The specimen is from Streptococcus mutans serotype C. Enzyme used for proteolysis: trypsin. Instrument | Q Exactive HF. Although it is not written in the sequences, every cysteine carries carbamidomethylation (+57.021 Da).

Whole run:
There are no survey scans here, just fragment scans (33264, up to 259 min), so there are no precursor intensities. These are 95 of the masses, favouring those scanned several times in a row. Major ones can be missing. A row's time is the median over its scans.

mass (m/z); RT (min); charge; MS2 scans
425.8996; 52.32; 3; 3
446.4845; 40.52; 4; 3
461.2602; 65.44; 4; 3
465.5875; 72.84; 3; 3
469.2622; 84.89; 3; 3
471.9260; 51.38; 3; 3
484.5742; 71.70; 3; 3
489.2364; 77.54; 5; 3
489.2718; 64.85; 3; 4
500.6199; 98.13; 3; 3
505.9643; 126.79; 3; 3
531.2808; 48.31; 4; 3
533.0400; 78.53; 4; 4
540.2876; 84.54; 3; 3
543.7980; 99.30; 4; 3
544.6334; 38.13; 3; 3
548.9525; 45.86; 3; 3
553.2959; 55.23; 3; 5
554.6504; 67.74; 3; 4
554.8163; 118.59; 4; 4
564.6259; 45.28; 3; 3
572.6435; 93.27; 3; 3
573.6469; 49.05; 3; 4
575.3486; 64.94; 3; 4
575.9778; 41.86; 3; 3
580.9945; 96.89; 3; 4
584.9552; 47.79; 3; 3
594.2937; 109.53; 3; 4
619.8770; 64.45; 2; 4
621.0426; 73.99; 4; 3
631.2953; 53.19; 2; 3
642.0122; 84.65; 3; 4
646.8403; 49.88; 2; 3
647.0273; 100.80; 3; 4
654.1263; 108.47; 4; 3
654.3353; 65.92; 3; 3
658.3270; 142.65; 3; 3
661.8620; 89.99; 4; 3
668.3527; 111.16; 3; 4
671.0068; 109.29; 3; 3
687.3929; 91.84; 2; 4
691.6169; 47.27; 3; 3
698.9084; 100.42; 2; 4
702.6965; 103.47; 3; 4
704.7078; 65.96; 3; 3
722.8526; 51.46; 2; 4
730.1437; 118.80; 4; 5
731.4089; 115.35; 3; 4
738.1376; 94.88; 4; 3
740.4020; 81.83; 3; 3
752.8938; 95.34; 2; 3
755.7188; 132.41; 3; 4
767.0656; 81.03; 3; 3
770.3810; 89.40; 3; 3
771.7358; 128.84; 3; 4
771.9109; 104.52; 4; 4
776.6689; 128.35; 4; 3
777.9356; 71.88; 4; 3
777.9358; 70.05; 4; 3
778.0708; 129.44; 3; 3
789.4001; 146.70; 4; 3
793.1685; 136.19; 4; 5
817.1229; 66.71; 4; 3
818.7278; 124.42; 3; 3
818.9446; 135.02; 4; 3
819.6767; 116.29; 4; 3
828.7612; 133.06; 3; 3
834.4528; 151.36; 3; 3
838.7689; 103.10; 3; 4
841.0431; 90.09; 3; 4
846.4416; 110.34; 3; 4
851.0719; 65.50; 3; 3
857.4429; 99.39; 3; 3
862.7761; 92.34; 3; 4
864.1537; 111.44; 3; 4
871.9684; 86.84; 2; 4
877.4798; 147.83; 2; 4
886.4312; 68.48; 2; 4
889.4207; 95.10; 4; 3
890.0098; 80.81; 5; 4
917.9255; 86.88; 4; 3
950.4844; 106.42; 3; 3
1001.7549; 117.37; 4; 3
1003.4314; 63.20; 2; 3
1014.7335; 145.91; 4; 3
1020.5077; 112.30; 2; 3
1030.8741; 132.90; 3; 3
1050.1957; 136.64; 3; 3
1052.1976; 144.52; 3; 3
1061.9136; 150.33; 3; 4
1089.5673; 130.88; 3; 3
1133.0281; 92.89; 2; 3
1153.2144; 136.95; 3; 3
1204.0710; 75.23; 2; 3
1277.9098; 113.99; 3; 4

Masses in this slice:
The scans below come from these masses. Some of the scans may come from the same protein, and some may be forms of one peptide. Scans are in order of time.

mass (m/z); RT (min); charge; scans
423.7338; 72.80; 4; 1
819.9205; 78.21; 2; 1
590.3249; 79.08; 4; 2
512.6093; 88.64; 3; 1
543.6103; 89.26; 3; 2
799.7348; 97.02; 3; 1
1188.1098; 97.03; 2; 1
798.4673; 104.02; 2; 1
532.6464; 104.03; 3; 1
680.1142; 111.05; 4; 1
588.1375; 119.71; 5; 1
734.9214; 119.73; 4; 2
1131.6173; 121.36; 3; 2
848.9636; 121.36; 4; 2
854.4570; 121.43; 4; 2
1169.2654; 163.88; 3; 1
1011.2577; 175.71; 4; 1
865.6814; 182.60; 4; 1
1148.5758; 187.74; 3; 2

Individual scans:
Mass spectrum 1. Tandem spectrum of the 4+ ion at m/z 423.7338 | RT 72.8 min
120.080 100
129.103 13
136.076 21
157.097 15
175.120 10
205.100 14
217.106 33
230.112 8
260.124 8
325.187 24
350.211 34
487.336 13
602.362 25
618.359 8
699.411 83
Call: QTLLFSATMPDAIKR
How sure: strong, 90%
Runners-up: -
Source protein: DEAD-box ATP-dependent RNA helicase CshA (cshA, A0AAX1K0W5)
Marked peaks:
mz,ion
120.08,F immonium
175.12,y1
230.11,b2
260.12,int(SAT)
325.19,b3-H2O
350.21,y6++
487.34,y4
602.36,y5
699.41,y6

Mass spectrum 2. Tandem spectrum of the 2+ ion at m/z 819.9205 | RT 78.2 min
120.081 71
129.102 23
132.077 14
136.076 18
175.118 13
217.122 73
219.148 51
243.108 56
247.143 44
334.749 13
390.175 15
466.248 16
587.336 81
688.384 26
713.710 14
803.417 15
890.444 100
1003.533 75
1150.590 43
Call: VFNQFISDTPELTK
How sure: very strong, 99%
Runners-up: -
Source protein: UDP-N-acetylglucosamine--N-acetylmuramyl-(pentapeptide) pyrophosphoryl-undecaprenol N-acetylglucosamine transferase (murG, Q8DVE2)
Marked peaks:
mz,ion
120.08,F immonium
129.10,y1-H2O
219.15,a2
243.11,int(NQ)
247.14,b2
390.18,int(FNQ)
587.34,y5
688.38,y6
803.42,y7
890.44,y8
1003.53,y9
1150.59,y10

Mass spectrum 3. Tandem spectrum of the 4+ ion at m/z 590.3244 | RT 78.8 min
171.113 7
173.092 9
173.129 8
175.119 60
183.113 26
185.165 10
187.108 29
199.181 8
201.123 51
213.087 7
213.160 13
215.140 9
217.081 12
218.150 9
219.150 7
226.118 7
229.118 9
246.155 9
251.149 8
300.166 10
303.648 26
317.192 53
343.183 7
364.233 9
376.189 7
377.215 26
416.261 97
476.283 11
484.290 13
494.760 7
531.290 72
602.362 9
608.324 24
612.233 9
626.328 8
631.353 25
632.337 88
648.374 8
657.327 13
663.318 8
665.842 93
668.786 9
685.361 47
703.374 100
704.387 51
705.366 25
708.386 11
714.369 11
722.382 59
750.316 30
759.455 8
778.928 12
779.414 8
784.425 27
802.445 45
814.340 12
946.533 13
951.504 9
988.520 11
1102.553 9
Call: VLRDFKNDNLDILVATDVAAR
How sure: very strong, 99%
Runners-up: -
Source protein: DEAD-box ATP-dependent RNA helicase CshA (cshA, A0AAX1K0W5)
Marked peaks:
mz,ion
171.11,int(VA)
173.09,int(AT)
175.12,y1
185.17,a2
201.12,int(LD-CO)
213.16,b2
217.08,int(TD)
229.12,int(LD)
246.16,y2
300.17,y3-NH3
317.19,y3
343.18,y7-H2O++
416.26,y4
484.29,b4
494.76,b8++
531.29,y5
608.32,b10++
631.35,b5
632.34,y6
657.33,b11-NH3++
665.84,b11++
685.36,y7-H2O
703.37,y7
722.38,b12++
759.46,b6
778.93,b13++
784.43,y8-H2O
802.45,y8
988.52,b8
1102.55,b9

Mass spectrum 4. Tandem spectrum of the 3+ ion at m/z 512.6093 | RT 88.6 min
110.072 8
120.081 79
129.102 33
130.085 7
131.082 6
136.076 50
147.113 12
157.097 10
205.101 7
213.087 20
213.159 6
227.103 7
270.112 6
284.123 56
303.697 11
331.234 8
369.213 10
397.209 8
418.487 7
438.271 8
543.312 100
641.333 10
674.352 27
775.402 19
Call: QTLLFSATMPDAIK
How sure: strong, 90%
Runners-up: -
Source protein: DEAD-box ATP-dependent RNA helicase CshA (cshA, A0AAX1K0W5)
Marked peaks:
mz,ion
120.08,F immonium
129.10,y1-H2O
130.09,y1-NH3
147.11,y1
213.09,b2-NH3
284.12,int(PDA)
331.23,y3
397.21,int(PDAI)
438.27,b4-H2O
543.31,y5
674.35,y6
775.40,y7

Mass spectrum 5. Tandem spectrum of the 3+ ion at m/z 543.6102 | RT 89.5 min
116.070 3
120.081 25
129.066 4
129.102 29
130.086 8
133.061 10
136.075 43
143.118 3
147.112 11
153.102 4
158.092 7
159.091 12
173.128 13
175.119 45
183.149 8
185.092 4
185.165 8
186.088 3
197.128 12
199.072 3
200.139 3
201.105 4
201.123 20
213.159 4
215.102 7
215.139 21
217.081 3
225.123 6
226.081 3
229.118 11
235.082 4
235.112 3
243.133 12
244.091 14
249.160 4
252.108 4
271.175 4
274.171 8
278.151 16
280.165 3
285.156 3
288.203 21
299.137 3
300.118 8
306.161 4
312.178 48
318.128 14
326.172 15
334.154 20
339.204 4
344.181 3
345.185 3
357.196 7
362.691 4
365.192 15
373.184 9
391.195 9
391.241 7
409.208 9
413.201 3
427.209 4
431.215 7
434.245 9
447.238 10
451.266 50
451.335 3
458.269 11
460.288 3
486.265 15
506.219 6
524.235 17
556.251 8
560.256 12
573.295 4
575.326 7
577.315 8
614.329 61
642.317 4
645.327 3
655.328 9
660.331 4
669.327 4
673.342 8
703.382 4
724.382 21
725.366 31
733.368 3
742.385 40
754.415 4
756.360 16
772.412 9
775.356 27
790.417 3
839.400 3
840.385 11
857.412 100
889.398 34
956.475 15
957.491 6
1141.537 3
Call: ELTTDLVDQYYIR
How sure: very strong, 99%
Runners-up: -
Source protein: DEAD-box ATP-dependent RNA helicase CshA (cshA, A0AAX1K0W5)
Marked peaks:
mz,ion
136.08,Y immonium
158.09,y1-NH3
175.12,y1
185.17,int(LV-CO)
199.07,int(TD-H2O)
201.12,int(DL-CO)
213.16,int(LV)
215.10,int(VD)
215.14,a2
217.08,int(TD)
225.12,b2-H2O
229.12,int(DL)
243.13,b2
244.09,int(DQ)
271.18,y2-NH3
288.20,y2
300.12,int(TTD-H2O)
318.13,int(TTD)
326.17,b3-H2O
344.18,b3
431.22,int(LTTD)
434.25,y3-NH3
451.27,y3
560.26,b5
614.33,y4
655.33,b6-H2O
673.34,b6
725.37,y5-NH3
742.39,y5
772.41,b7
839.40,y6-H2O
840.39,y6-NH3
857.41,y6
956.48,y7
Another precursor seems to contribute: INHPIQSIFWIMK (3+, m/z 542.97): y1 147.11, y2 278.15, b3 365.19, b5 575.33, y4 577.32, y5 724.38, b7 790.42

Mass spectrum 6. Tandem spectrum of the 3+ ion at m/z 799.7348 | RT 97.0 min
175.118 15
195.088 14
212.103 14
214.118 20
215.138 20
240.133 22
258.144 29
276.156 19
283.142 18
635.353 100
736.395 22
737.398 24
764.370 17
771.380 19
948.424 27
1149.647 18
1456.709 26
Call: HGQSITFVAPNEMGYLQIIEK with a sodium ion in place of a proton (+21.982 Da) (unlocalised)
How sure: weak, 40%
Runners-up: -
Source protein: DEAD-box ATP-dependent RNA helicase CshA (cshA, A0AAX1K0W5), if the peptide is right
Marked peaks:
mz,ion
195.09,b2
258.14,y2-H2O
276.16,y2
283.14,int(APN)
764.37,y13++
771.38,b7
948.42,b17++
1456.71,y12

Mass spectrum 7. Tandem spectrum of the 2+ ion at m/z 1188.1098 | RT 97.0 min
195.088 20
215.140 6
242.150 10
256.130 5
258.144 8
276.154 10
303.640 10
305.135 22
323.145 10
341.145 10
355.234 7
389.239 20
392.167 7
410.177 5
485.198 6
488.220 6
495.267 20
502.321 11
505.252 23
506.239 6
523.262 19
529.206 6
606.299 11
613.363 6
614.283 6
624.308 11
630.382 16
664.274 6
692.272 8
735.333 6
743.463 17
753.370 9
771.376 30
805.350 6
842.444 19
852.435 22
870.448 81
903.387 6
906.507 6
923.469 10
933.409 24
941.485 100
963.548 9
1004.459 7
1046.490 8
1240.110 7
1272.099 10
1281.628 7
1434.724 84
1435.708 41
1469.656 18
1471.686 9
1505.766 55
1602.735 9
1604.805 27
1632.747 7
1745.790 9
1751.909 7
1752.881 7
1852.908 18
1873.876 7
Call: HGQSITFVAPNEMGYLQIIEK
How sure: very strong, 99%
Runners-up: -
Source protein: DEAD-box ATP-dependent RNA helicase CshA (cshA, A0AAX1K0W5)
Marked peaks:
mz,ion
195.09,b2
215.14,int(IT)
242.15,int(LQ)
258.14,y2-H2O
276.15,y2
305.14,b3-H2O
323.15,b3
341.15,int(PNE)
355.23,int(LQI)
389.24,y3
392.17,b4-H2O
410.18,b4
495.27,a5
502.32,y4
505.25,b5-H2O
506.24,b5-NH3
523.26,b5
529.21,int(PNEMG)
606.30,b6-H2O
613.36,y5-NH3
624.31,b6
630.38,y5
692.27,int(PNEMGY)
743.46,y6
753.37,b7-H2O
771.38,b7
842.44,a8
852.44,b8-H2O
870.45,b8
923.47,b9-H2O
941.49,b9
963.55,y8
1281.63,b12
1434.72,y12
1505.77,y13
1632.75,b15
1751.91,y15
1873.88,b17

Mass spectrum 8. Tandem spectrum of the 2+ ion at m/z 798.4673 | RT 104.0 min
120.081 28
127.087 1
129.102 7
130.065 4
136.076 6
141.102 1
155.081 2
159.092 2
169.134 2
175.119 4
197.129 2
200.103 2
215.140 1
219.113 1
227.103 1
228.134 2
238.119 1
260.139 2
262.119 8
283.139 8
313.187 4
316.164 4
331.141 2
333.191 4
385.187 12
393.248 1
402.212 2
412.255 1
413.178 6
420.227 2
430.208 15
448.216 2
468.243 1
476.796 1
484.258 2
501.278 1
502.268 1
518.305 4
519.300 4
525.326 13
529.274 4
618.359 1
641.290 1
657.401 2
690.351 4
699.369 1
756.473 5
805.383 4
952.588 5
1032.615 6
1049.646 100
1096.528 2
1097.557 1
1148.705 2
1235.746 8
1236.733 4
Call: GGFVSVPPVVAANLLR
How sure: very strong, 99%
Runners-up: -
Source protein: UDP-N-acetylglucosamine--N-acetylmuramyl-(pentapeptide) pyrophosphoryl-undecaprenol N-acetylglucosamine transferase (murG, Q8DVE2)
Marked peaks:
mz,ion
120.08,F immonium
169.13,int(VP-CO)
175.12,y1
197.13,int(VP)
228.13,int(NL)
262.12,b3
393.25,int(VPPV)
412.26,int(ANLL)
430.21,b5-H2O
448.22,b5
476.80,y9++
525.33,y10++
529.27,b6-H2O
657.40,y6
756.47,y7
952.59,y9
1032.62,y10-NH3
1049.65,y10
1148.71,y11
1235.75,y12

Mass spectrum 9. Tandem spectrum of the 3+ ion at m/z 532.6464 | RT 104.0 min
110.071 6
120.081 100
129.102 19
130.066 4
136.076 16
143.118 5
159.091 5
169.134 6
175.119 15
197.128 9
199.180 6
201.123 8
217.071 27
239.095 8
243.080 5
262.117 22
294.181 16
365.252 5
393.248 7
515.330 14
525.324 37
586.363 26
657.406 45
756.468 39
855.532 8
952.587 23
Same neutral mass as scan 8, at another charge and at about the same time. Recurring here: that scan's b3, y1, y6, y7, y9 and y10++.
Call: GGFVSVPPVVAANLLR
How sure: very strong, 99%
Runners-up: -
Source protein: UDP-N-acetylglucosamine--N-acetylmuramyl-(pentapeptide) pyrophosphoryl-undecaprenol N-acetylglucosamine transferase (murG, Q8DVE2)
Marked peaks:
mz,ion
120.08,F immonium
169.13,int(VP-CO)
175.12,y1
197.13,int(VP)
262.12,b3
294.18,int(VPP)
393.25,int(VPPV)
515.33,y4
525.32,y10++
586.36,y5
657.41,y6
756.47,y7
855.53,y8
952.59,y9

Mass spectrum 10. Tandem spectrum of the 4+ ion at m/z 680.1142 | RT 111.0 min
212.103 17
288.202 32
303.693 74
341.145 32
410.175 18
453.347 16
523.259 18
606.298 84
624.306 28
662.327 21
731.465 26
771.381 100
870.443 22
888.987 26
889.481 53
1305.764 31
Compared with scan 7, the neutral mass is about 342.22 Da heavier. Shared peaks include scan 7's b4, b5, b6, b7 and b8. Shifted by that mass: that scan's y3 to 731.47 (y6 here), y8 to 1305.76 (y11 here).
Call: HGQSITFVAPNEMGYLQIIEKLTK
How sure: strong, 90%
Runners-up: -
Source protein: DEAD-box ATP-dependent RNA helicase CshA (cshA, A0AAX1K0W5)
Marked peaks:
mz,ion
212.10,int(PN)
341.15,int(PNE)
410.18,b4
523.26,b5
606.30,b6-H2O
624.31,b6
731.47,y6
771.38,b7
870.44,b8
888.99,y15++
889.48,y15++ isotope
1305.76,y11

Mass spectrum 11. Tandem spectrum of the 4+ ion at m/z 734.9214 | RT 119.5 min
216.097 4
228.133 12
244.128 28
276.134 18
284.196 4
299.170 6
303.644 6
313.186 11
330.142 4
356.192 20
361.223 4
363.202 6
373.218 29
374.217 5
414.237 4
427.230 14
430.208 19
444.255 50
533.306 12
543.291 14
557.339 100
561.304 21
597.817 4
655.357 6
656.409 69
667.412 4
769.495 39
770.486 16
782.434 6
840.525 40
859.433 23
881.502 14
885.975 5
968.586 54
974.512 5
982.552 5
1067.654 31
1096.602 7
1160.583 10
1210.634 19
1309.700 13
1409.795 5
Call: TAAFGLPTLNKIDVTNNVVQALVIAPTR
How sure: strong, 90%
Runners-up: -
Source protein: DEAD-box ATP-dependent RNA helicase CshA (cshA, A0AAX1K0W5)
Marked peaks:
mz,ion
216.10,int(TN)
228.13,int(LN)
244.13,b3
276.13,int(AFG)
284.20,int(ALV)
299.17,int(VQA)
313.19,int(NVV)
330.14,int(TNN)
356.19,y3-NH3
373.22,y3
427.23,y4-NH3
430.21,b5-H2O
444.26,y4
533.31,a6
543.29,b6-H2O
557.34,y5
561.30,b6
656.41,y6
667.41,int(PTLNKI)
769.50,y7
840.53,y8
885.98,b17++
968.59,y9
1067.65,y10
1096.60,b11-H2O
1409.80,y27-NH3++

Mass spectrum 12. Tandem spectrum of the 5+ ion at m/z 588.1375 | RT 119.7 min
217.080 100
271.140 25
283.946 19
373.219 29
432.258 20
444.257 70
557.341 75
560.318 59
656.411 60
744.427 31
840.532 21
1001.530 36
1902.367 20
Same neutral mass as scan 11, in a different charge state and at about the same time. Recurring here: that scan's y3, y4, y5, y6 and y8.
Call: TAAFGLPTLNKIDVTNNVVQALVIAPTR
How sure: weak, 60%
Runners-up: -
Source protein: DEAD-box ATP-dependent RNA helicase CshA (cshA, A0AAX1K0W5), if the peptide is right
Marked peaks:
mz,ion
373.22,y3
444.26,y4
557.34,y5
656.41,y6
840.53,y8

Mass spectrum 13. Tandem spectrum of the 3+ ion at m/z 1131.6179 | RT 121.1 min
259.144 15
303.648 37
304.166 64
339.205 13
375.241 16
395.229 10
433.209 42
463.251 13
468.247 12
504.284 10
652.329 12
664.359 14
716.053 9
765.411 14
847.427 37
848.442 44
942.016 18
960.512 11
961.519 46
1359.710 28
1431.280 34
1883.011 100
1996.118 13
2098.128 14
Call: VGFVEPSPIQELTIPLALEGKDVIGQAQTGTGK
How sure: strong, 90%
Runners-up: -
Source protein: DEAD-box ATP-dependent RNA helicase CshA (cshA, A0AAX1K0W5)
Marked peaks:
mz,ion
304.17,b3
339.21,int(PIQ)
395.23,int(PSPI)
433.21,int(GFVE)
463.25,y5
468.25,int(PIQE)
652.33,int(PSPIQE)
847.43,y9
942.02,y19++
960.51,y10
1359.71,y14
1431.28,y28++
1883.01,y19
1996.12,y20

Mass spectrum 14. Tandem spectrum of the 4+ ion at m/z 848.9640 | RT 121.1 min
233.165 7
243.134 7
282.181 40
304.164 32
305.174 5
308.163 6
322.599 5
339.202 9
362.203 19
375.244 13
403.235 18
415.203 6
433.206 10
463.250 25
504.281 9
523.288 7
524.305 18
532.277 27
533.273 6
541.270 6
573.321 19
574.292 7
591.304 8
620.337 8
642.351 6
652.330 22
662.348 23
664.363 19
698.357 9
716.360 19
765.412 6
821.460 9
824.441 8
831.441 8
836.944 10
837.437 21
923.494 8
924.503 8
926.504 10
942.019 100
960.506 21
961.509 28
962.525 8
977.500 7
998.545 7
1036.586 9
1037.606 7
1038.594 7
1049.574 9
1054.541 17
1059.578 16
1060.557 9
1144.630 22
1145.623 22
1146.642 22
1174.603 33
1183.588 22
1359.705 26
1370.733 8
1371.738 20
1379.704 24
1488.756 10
The same neutral mass as scan 13, at another charge and at about the same time. Recurring here: that scan's b3, y5, y10, y14 and y19++.
Call: VGFVEPSPIQELTIPLALEGKDVIGQAQTGTGK
How sure: very strong, 99%
Runners-up: -
Source protein: DEAD-box ATP-dependent RNA helicase CshA (cshA, A0AAX1K0W5)
Marked peaks:
mz,ion
243.13,int(EL)
282.18,int(PLA)
304.16,b3
339.20,int(PIQ)
362.20,y4
403.24,b4
433.21,int(GFVE)
463.25,y5
504.28,a5
523.29,int(PSPIQ)
524.31,int(PLALE)
532.28,b5
574.29,y6-NH3
591.30,y6
652.33,int(PSPIQE)
662.35,y7
698.36,b7-H2O
716.36,b7
836.94,y17++
926.50,b9
942.02,y19++
960.51,y10
998.55,y20++
1054.54,b10
1059.58,y11
1174.60,y12
1183.59,b11
1359.71,y14
1379.70,b13-H2O
1488.76,y15

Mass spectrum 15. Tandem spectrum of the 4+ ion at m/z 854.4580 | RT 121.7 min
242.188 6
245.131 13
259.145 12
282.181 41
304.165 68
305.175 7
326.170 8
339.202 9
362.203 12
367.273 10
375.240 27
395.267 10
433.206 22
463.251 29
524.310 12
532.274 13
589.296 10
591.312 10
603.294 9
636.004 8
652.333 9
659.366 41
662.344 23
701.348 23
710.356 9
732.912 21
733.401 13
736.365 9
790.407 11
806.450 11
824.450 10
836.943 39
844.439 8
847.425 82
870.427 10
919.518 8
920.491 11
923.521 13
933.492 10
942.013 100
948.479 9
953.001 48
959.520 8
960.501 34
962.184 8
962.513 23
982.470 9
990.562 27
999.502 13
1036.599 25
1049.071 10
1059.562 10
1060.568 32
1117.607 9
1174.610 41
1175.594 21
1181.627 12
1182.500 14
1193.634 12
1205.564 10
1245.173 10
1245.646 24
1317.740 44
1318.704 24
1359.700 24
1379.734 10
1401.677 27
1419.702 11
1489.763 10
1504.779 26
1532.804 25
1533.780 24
Relative to scan 13, the neutral mass is about 21.97 Da heavier. Shared peaks include that scan's b3, y5, y9, y10, y14 and y19++.
Call: VGFVEPSPIQELTIPLALEGKDVIGQAQTGTGK plus a sodium ion in place of a proton (+21.982 Da), site not determined
How sure: strong, 90%
Runners-up: -
Source protein: DEAD-box ATP-dependent RNA helicase CshA (cshA, A0AAX1K0W5)
Marked peaks:
mz,ion
282.18,int(PLA)
304.17,b3
326.17,int(VEP)
339.20,int(PIQ)
362.20,y4
395.27,int(IPLA)
433.21,int(GFVE)
463.25,y5
524.31,int(PLALE)
532.27,b5
591.31,y6
662.34,y7
736.37,y15-NH3++
790.41,y8
836.94,y17++
847.43,y9
933.49,y19-NH3++
942.01,y19++
960.50,y10
1049.07,y21++
1059.56,y11
1174.61,y12
1205.56,b11
1245.17,y24++
1359.70,y14
1401.68,b13-H2O
1419.70,b13
1532.80,b14

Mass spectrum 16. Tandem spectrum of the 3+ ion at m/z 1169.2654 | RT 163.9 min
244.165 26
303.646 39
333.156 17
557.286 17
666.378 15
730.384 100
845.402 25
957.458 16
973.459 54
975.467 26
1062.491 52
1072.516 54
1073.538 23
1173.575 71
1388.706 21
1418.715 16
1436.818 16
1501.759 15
Call: DAEKLAAEFSPEELAQYILTLTVQDPEM[Oxidation]LPK
How sure: strong, 90%
Runners-up: -
Source protein: DEAD-box ATP-dependent RNA helicase CshA (cshA, A0AAX1K0W5)
Marked peaks:
mz,ion
244.17,y2
557.29,b5
666.38,y6-CH4SO
730.38,y6
845.40,y7
957.46,b9-H2O
973.46,y8
975.47,b9
1062.49,b10
1072.52,y9
1173.58,y10
1388.71,b25++
1501.76,b27++

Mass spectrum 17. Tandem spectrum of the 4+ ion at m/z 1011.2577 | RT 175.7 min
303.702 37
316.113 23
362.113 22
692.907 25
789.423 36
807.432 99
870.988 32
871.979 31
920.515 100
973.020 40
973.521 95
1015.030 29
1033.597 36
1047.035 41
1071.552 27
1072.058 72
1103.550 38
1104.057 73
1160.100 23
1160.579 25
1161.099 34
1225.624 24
Call: LNHVETLILDEADEMLNM[Oxidation]GFLEDIEAIISRVPETR
How sure: weak, 60%
Runners-up: -
Source protein: DEAD-box ATP-dependent RNA helicase CshA (cshA, A0AAX1K0W5), if the peptide is right
Marked peaks:
mz,ion
316.11,int(DEA)
789.42,b7-H2O
807.43,b7
920.52,b8
973.02,y17++
1033.60,b9
1071.55,y19-CH4SO++
1103.55,y19++
1104.06,y19++ isotope
1160.10,y20++
1225.62,y21++

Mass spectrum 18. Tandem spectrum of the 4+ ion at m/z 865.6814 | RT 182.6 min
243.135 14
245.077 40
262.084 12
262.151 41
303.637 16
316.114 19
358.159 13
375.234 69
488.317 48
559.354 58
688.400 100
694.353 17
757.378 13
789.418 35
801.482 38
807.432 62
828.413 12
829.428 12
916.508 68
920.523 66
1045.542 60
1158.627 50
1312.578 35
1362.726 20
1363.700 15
Call: LNHVETLILDEADEM[Oxidation]LNMGFLEDIEAIISR
How sure: weak, 45%
Runners-up: LNHVETLILDEADEMLNM[Oxidation]GFLEDIEAIISR - weak, 45%
Source protein: DEAD-box ATP-dependent RNA helicase CshA (cshA, A0AAX1K0W5)
Marked peaks (first sequence):
mz,ion
243.14,int(LE)
245.08,int(DE)
262.15,y2
316.11,int(DEA)
358.16,int(LDE)
375.23,y3
488.32,y4
559.35,y5
688.40,y6
694.35,b6
789.42,b7-H2O
801.48,y7
807.43,b7
916.51,y8
920.52,b8
1045.54,y9
1158.63,y10
1362.73,y12

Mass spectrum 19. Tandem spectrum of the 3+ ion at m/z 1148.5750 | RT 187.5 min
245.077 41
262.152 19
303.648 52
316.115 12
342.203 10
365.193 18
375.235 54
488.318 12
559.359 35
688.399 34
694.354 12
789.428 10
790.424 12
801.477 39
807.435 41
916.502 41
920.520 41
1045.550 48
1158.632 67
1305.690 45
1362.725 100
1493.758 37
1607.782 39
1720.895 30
Call: LNHVETLILDEADEMLNMGFLEDIEAIISR
How sure: very strong, 99%
Runners-up: -
Source protein: DEAD-box ATP-dependent RNA helicase CshA (cshA, A0AAX1K0W5)
Marked peaks:
mz,ion
245.08,int(DE)
262.15,y2
316.12,int(DEA)
342.20,int(ILD)
365.19,b3
375.24,y3
488.32,y4
559.36,y5
688.40,y6
694.35,b6
789.43,b7-H2O
801.48,y7
807.44,b7
916.50,y8
920.52,b8
1045.55,y9
1158.63,y10
1305.69,y11
1362.73,y12
1493.76,y13
1720.90,y15

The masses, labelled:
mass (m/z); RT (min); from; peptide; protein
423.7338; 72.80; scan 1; QTLLFSATMPDAIKR; cshA
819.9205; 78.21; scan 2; VFNQFISDTPELTK; murG
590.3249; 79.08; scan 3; VLRDFKNDNLDILVATDVAAR; cshA
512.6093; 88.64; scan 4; QTLLFSATMPDAIK; cshA
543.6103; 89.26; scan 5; ELTTDLVDQYYIR; cshA
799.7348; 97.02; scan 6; HGQSITFVAPNEMGYLQIIEK with a sodium ion in place of a proton (+21.982 Da); the site is not settled (only a guess); cshA, if the peptide is right
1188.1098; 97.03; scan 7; HGQSITFVAPNEMGYLQIIEK; cshA
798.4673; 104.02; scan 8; GGFVSVPPVVAANLLR; murG
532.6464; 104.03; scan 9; GGFVSVPPVVAANLLR; murG
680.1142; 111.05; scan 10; HGQSITFVAPNEMGYLQIIEKLTK; cshA
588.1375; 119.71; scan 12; TAAFGLPTLNKIDVTNNVVQALVIAPTR (uncertain); cshA, if the peptide is right
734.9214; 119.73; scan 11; TAAFGLPTLNKIDVTNNVVQALVIAPTR; cshA
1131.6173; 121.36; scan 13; VGFVEPSPIQELTIPLALEGKDVIGQAQTGTGK; cshA
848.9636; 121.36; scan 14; VGFVEPSPIQELTIPLALEGKDVIGQAQTGTGK; cshA
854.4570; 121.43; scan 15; VGFVEPSPIQELTIPLALEGKDVIGQAQTGTGK with a sodium ion in place of a proton (+21.982 Da); the site is not settled; cshA
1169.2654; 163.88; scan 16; DAEKLAAEFSPEELAQYILTLTVQDPEM[Oxidation]LPK; cshA
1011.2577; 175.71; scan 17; LNHVETLILDEADEMLNM[Oxidation]GFLEDIEAIISRVPETR (uncertain); cshA, if the peptide is right
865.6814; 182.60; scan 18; LNHVETLILDEADEM[Oxidation]LNMGFLEDIEAIISR (site uncertain); cshA
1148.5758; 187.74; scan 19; LNHVETLILDEADEMLNMGFLEDIEAIISR; cshA

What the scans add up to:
- Scans 1, 3, 4, 5, 7, 10, 11, 13, 14, 15, 16, 18 and 19: 10 peptides of DEAD-box ATP-dependent RNA helicase CshA (cshA, A0AAX1K0W5). These scans cover residues 19-79, 141-170, 176-190, 208-220, 281-301, 336-359 and 404-434 of its 517 residues. Scans 6, 12 and 17 may belong here too.
- Scans 2, 8 and 9: 2 peptides of UDP-N-acetylglucosamine--N-acetylmuramyl-(pentapeptide) pyrophosphoryl-undecaprenol N-acetylglucosamine transferase (murG, Q8DVE2). These scans cover residues 103-118 and 204-217 of its 361 residues.